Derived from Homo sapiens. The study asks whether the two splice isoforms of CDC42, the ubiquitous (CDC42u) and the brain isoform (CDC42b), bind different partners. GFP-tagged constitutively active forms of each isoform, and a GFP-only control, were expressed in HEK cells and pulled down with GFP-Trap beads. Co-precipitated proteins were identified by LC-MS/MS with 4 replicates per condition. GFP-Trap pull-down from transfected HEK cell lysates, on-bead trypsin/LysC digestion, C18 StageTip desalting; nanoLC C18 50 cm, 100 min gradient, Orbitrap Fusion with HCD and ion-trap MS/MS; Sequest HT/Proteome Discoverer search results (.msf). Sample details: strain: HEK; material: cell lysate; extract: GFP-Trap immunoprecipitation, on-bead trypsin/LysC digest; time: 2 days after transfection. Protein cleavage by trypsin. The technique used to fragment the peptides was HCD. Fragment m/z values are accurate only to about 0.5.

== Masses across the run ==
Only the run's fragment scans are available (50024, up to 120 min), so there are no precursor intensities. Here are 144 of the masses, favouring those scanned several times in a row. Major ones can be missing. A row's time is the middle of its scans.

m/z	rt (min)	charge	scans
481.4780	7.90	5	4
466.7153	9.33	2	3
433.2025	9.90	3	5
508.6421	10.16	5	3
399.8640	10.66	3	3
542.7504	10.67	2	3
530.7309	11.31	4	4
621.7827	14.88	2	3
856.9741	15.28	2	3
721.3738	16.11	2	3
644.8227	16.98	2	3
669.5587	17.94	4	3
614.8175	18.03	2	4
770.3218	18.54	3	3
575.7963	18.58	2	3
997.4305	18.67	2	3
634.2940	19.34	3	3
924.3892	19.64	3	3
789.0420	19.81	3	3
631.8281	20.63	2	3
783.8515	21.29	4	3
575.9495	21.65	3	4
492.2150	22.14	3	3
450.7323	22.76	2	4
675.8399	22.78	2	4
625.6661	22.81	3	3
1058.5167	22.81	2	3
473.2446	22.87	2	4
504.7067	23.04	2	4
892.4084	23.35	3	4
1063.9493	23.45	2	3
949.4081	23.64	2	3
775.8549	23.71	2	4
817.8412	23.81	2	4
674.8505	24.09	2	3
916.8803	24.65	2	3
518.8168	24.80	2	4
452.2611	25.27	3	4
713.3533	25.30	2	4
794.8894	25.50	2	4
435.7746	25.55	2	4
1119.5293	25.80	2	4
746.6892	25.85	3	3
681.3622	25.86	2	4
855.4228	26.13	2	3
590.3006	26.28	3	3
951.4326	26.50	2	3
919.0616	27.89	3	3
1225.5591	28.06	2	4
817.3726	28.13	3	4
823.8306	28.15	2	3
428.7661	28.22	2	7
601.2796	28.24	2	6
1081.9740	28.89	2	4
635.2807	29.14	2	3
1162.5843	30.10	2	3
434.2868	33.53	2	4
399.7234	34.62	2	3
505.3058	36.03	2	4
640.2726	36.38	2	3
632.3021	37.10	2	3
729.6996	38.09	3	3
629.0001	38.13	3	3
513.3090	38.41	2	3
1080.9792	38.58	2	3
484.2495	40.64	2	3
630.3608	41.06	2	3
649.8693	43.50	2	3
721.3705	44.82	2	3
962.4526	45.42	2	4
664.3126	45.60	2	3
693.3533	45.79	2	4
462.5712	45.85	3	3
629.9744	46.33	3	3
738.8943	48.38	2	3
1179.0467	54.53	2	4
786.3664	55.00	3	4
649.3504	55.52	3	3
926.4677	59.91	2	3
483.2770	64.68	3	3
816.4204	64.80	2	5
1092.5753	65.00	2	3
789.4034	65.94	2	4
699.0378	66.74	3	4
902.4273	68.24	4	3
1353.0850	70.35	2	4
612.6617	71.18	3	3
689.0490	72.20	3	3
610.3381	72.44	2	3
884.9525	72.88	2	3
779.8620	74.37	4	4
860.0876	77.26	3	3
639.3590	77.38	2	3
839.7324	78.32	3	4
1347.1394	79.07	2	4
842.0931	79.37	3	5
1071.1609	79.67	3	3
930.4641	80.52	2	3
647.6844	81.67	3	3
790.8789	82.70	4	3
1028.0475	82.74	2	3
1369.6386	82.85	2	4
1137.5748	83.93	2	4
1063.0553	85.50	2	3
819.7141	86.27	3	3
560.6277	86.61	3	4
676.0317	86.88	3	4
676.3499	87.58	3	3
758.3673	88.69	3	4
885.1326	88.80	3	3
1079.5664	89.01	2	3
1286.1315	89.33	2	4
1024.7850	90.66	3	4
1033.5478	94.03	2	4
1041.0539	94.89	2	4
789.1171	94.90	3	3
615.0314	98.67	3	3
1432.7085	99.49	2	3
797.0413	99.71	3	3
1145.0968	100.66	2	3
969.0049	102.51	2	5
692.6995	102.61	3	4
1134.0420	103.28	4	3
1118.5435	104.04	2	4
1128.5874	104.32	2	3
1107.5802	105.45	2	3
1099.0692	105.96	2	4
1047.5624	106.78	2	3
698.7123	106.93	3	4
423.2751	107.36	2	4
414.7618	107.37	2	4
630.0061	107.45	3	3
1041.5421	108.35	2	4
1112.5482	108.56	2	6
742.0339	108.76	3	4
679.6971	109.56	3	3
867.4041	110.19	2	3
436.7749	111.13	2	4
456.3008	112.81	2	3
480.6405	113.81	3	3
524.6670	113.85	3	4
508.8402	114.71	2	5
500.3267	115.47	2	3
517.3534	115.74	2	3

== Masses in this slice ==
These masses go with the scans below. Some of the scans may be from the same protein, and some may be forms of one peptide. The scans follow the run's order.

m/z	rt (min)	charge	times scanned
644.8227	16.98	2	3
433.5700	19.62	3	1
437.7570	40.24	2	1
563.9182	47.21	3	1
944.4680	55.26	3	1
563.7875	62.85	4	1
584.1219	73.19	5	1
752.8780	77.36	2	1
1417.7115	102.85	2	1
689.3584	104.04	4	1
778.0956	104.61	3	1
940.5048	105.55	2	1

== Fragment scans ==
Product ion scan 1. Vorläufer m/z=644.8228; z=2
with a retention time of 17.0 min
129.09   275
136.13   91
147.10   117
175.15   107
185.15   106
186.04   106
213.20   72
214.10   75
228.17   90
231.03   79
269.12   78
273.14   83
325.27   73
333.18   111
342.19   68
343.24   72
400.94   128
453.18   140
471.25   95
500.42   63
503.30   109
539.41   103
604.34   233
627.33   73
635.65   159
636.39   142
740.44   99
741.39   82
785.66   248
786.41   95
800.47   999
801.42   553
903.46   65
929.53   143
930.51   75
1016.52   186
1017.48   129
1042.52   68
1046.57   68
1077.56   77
Ranking: no peptide assigned

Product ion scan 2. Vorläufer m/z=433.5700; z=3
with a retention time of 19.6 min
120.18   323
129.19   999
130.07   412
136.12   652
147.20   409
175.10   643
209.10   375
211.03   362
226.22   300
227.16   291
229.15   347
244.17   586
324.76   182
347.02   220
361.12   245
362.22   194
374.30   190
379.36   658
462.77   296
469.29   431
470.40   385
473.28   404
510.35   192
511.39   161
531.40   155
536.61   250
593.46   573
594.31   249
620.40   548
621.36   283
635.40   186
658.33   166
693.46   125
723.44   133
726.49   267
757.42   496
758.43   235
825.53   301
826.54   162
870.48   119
Ranking:
#1 LNNSLHFAQVR, 95%
Protein: N-alpha-acetyltransferase 25, NatB auxiliary subunit (NAA25, Q14CX7)
Assignments: 175.10 = y1, 473.28 = y4, 620.40 = y5, 757.42 = y6, 379.36 = y6++, 870.48 = y7, 536.61 = y9++, 593.46 = y10++, 120.18 = imm. F, 621.36 = y5 iso1, 758.43 = y6 iso1

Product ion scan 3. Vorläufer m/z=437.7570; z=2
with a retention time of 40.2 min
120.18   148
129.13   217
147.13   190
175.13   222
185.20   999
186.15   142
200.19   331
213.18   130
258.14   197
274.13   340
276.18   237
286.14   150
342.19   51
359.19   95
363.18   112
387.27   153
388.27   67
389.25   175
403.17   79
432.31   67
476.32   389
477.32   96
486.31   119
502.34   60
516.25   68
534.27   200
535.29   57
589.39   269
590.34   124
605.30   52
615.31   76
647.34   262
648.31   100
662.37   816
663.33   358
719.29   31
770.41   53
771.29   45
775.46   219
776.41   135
Ranking:
#1 VLGCELLK, 90%
Protein: Dynein heavy chain domain-containing protein 1 (DNHD1, Q96M86)
Assignments: 147.13 = y1, 605.30 = y5, 662.37 = y6, 775.46 = y7, 213.18 = b2, 615.31 = b6, 129.13 = y1-H2O, 185.20 = a2, 663.33 = y6 iso1, 776.41 = y7 iso1

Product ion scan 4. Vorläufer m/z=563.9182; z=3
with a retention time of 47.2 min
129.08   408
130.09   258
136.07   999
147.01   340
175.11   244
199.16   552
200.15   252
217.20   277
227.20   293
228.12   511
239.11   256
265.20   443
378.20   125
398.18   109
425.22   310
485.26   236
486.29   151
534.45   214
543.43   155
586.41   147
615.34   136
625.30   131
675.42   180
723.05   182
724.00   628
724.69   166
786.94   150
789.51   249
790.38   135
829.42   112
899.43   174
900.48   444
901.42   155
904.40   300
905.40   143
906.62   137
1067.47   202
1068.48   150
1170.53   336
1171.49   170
Ranking:
#1 VQEYCYDNIHFMK, 90%
Protein: eIF5-mimic protein 1 (BZW2, Q9Y6E2)
Assignments: 147.01 = y1, 425.22 = y3, 675.42 = y5, 789.51 = y6, 904.40 = y7, 1067.47 = y8, 534.45 = y8++, 1170.53 = y9, 228.12 = b2, 129.08 = y1-H2O, 786.94 = y12-H2O++, 136.07 = imm. Y, 790.38 = y6 iso1, 905.40 = y7 iso1, 1068.48 = y8 iso1, 1171.49 = y9 iso1

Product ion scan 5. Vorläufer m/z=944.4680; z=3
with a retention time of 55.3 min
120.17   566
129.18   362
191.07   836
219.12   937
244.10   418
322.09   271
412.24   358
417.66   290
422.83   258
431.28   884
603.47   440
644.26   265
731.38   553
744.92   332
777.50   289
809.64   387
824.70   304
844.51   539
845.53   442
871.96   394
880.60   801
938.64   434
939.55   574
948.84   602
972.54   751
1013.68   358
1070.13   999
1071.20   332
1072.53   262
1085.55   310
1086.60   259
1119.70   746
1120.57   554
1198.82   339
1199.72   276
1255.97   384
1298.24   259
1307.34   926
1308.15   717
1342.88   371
Ranking:
#1 FACNGTVIEHPEYGEVIQLQGDQRK, 90%
Protein: Eukaryotic translation initiation factor 1b (EIF1B, O60739) (or a close relative)
Assignments: 431.28 = y3, 603.47 = y5, 731.38 = y6, 844.51 = y7, 422.83 = y7++, 972.54 = y8, 1085.55 = y9, 880.60 = y15++, 948.84 = y16++, 1013.68 = y17++, 1070.13 = y18++, 1119.70 = y19++, 1198.82 = y21++, 1255.97 = y22++, 1307.34 = y23++, 1342.88 = y24++, 219.12 = b2, 322.09 = b3, 1072.53 = b10, 824.70 = b15++, 129.18 = y1-H2O, 1298.24 = y23-H2O++, 191.07 = a2, 938.64 = precursor-H2O+++, 120.17 = imm. F, 1086.60 = y9 iso1

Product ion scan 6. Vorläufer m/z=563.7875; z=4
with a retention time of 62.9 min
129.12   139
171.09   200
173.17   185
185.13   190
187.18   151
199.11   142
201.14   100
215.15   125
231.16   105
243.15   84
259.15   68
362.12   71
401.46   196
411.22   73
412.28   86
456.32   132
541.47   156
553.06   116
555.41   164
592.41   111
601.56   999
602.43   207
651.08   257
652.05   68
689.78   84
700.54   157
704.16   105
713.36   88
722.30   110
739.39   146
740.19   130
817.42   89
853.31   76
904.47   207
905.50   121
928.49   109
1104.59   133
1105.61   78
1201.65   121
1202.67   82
Ranking:
#1 EFCTDSGLVVPSISYELHKK, 90%
Protein: Enhancer of mRNA-decapping protein 3 (EDC3, Q96F86)
Assignments: 412.28 = y3, 817.42 = y6, 904.47 = y7, 1104.59 = y9, 1201.65 = y10, 601.56 = y10++, 401.46 = y10+++, 651.08 = y11++, 700.54 = y12++, 853.31 = b8, 129.12 = y1-H2O, 592.41 = y10-H2O++, 259.15 = b2-H2O, 362.12 = b3-H2O, 722.30 = b7-H2O, 553.06 = y9++ or y15+++, 905.50 = y7 iso1, 1105.61 = y9 iso1, 1202.67 = y10 iso1

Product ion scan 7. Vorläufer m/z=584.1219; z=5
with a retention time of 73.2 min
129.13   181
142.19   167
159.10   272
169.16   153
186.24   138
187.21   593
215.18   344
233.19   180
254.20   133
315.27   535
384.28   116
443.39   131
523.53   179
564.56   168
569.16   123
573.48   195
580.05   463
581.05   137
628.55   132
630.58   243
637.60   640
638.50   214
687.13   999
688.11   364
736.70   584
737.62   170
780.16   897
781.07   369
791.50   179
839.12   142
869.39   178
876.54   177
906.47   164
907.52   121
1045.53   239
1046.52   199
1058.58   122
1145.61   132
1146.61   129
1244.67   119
Ranking:
#1 LTGMAFRVPTANVSVVDLTCRLEKPAK, 90%
Protein: Glyceraldehyde-3-phosphate dehydrogenase (GAPDH, P04406)
Assignments: 315.27 = y3, 443.39 = y4, 1045.53 = y9, 523.53 = y9++, 580.05 = y10++, 637.60 = y11++, 687.13 = y12++, 736.70 = y13++, 780.16 = y14++, 839.12 = y23+++, 215.18 = b2, 876.54 = b8, 1145.61 = b11, 573.48 = b11++, 630.58 = b12++, 129.13 = y1-H2O, 254.20 = b3-H2O, 187.21 = a2, 1046.52 = y9 iso1

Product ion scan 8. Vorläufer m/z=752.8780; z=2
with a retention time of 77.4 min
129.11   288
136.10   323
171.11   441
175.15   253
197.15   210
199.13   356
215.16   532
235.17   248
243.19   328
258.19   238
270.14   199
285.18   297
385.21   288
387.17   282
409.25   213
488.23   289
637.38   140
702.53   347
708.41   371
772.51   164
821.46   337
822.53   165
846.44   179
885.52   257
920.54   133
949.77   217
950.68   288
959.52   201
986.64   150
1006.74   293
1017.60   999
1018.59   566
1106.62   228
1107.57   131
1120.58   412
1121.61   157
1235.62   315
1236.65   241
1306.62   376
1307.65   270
Ranking:
#1 TPADCPVIAIDSFR, 90%
Protein: Endoplasmic reticulum resident protein 44 (ERP44, Q9BS26)
Assignments: 175.15 = y1, 409.25 = y3, 637.38 = y5, 708.41 = y6, 821.46 = y7, 920.54 = y8, 1017.60 = y9, 1120.58 = y10, 1235.62 = y11, 1306.62 = y12, 702.53 = y13++, 199.13 = b2, 270.14 = b3, 385.21 = b4, 488.23 = b5, 171.11 = a2, 822.53 = y7 iso1, 1018.59 = y9 iso1, 1121.61 = y10 iso1, 1236.65 = y11 iso1, 1307.65 = y12 iso1

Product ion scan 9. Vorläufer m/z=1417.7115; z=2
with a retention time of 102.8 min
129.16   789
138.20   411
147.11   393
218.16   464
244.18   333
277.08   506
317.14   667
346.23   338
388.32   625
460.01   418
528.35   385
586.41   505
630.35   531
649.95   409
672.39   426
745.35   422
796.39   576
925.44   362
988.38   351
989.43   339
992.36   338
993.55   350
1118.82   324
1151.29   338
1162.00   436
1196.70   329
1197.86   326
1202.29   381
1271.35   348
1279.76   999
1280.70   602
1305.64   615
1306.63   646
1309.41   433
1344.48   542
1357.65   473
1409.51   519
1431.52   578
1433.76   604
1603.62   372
Ranking:
#1 FEPTVFRDTLVQGLNEAGDDLEAVAK, 99%
Protein: eIF5-mimic protein 1 (BZW2, Q9Y6E2)
Assignments: 147.11 = y1, 218.16 = y2, 317.14 = y3, 388.32 = y4, 630.35 = y6, 745.35 = y7, 988.38 = y10, 1279.76 = y24++, 277.08 = b2, 992.36 = b8, 1305.64 = b11, 1433.76 = b12, 129.16 = y1-H2O, 346.23 = a3

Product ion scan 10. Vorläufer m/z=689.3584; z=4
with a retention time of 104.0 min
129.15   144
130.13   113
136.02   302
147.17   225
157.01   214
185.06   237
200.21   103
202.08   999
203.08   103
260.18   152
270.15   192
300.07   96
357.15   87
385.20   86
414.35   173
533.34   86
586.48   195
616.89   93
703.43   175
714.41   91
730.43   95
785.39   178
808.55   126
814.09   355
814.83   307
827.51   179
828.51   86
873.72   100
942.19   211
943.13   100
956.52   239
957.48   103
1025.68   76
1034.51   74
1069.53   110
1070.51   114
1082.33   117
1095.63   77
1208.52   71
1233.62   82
Ranking:
#1 SNISNDQLHALLCIYLEHTESILK, 90%
Protein: Fanconi anemia group D2 protein (FANCD2, Q9BXW9)
Assignments: 147.17 = y1, 260.18 = y2, 827.51 = y7, 414.35 = y7++, 956.52 = y8, 1069.53 = y9, 616.89 = y10++, 873.72 = y15++, 942.19 = y16++, 785.39 = y20+++, 814.09 = y21+++, 202.08 = b2, 129.15 = y1-H2O, 185.06 = b2-NH3, 385.20 = b4-NH3, 136.02 = imm. Y, 828.51 = y7 iso1, 957.48 = y8 iso1

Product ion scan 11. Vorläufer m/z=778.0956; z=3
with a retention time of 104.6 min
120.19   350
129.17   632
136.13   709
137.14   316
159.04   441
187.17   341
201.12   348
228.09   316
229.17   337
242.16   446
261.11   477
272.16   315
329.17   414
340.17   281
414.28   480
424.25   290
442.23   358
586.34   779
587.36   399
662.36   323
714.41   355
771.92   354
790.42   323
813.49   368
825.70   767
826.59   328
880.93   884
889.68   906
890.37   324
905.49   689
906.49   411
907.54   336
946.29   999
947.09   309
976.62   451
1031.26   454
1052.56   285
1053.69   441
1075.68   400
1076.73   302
Ranking:
#1 TGLGLLQDSGLCVVADKLNFIR, 90%
Protein: DNA-directed RNA polymerase I subunit RPA2 (POLR1B, Q9H9Y6)
Assignments: 662.36 = y5, 790.42 = y6, 905.49 = y7, 976.62 = y8, 1075.68 = y9, 825.70 = y15++, 889.68 = y16++, 946.29 = y17++, 1031.26 = y19++, 159.04 = b2, 272.16 = b3, 329.17 = b4, 442.23 = b5, 714.41 = b15++, 771.92 = b16++, 424.25 = b5-H2O, 120.19 = imm. F, 906.49 = y7 iso1, 1076.73 = y9 iso1

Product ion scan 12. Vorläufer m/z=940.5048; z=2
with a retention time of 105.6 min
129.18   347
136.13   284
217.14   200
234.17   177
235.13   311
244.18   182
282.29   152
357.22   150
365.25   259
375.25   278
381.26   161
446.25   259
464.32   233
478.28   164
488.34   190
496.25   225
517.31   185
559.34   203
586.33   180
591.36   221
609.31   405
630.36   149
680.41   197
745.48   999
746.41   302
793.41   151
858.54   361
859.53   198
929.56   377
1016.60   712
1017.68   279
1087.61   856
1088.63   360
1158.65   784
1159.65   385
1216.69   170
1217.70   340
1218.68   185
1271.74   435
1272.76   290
Ranking:
#1 YAICSALAASALPALVMSK, 90%
Protein: Large ribosomal subunit protein uL4 (RPL4, P36578)
Assignments: 234.17 = y2, 365.25 = y3, 464.32 = y4, 745.48 = y7, 858.54 = y8, 929.56 = y9, 1016.60 = y10, 1087.61 = y11, 1158.65 = y12, 1271.74 = y13, 235.13 = b2, 609.31 = b6, 793.41 = b8, 129.18 = y1-H2O, 446.25 = y4-H2O, 559.34 = y5-H2O, 630.36 = y6-H2O, 591.36 = b6-H2O, 217.14 = b2-H2O or y2-NH3, 746.41 = y7 iso1, 859.53 = y8 iso1, 1017.68 = y10 iso1, 1088.63 = y11 iso1, 1159.65 = y12 iso1, 1272.76 = y13 iso1

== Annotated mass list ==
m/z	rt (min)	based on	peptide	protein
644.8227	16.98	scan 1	unknown	-
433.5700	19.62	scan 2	LNNSLHFAQVR	NAA25
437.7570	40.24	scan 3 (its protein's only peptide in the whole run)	VLGCELLK	DNHD1 (rests on one peptide)
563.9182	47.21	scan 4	VQEYCYDNIHFMK	BZW2
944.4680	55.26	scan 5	FACNGTVIEHPEYGEVIQLQGDQRK	EIF1B (or a close relative)
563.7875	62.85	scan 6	EFCTDSGLVVPSISYELHKK	EDC3
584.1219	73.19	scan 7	LTGMAFRVPTANVSVVDLTCRLEKPAK	GAPDH
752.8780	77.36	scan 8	TPADCPVIAIDSFR	ERP44
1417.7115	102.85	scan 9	FEPTVFRDTLVQGLNEAGDDLEAVAK	BZW2
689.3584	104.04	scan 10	SNISNDQLHALLCIYLEHTESILK	FANCD2
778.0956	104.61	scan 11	TGLGLLQDSGLCVVADKLNFIR	POLR1B
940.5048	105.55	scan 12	YAICSALAASALPALVMSK	RPL4

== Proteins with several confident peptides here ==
- Scans 4 and 9: 2 peptides of eIF5-mimic protein 1 (BZW2, Q9Y6E2). These scans cover residues 25-50 and 346-358 of its 419 residues.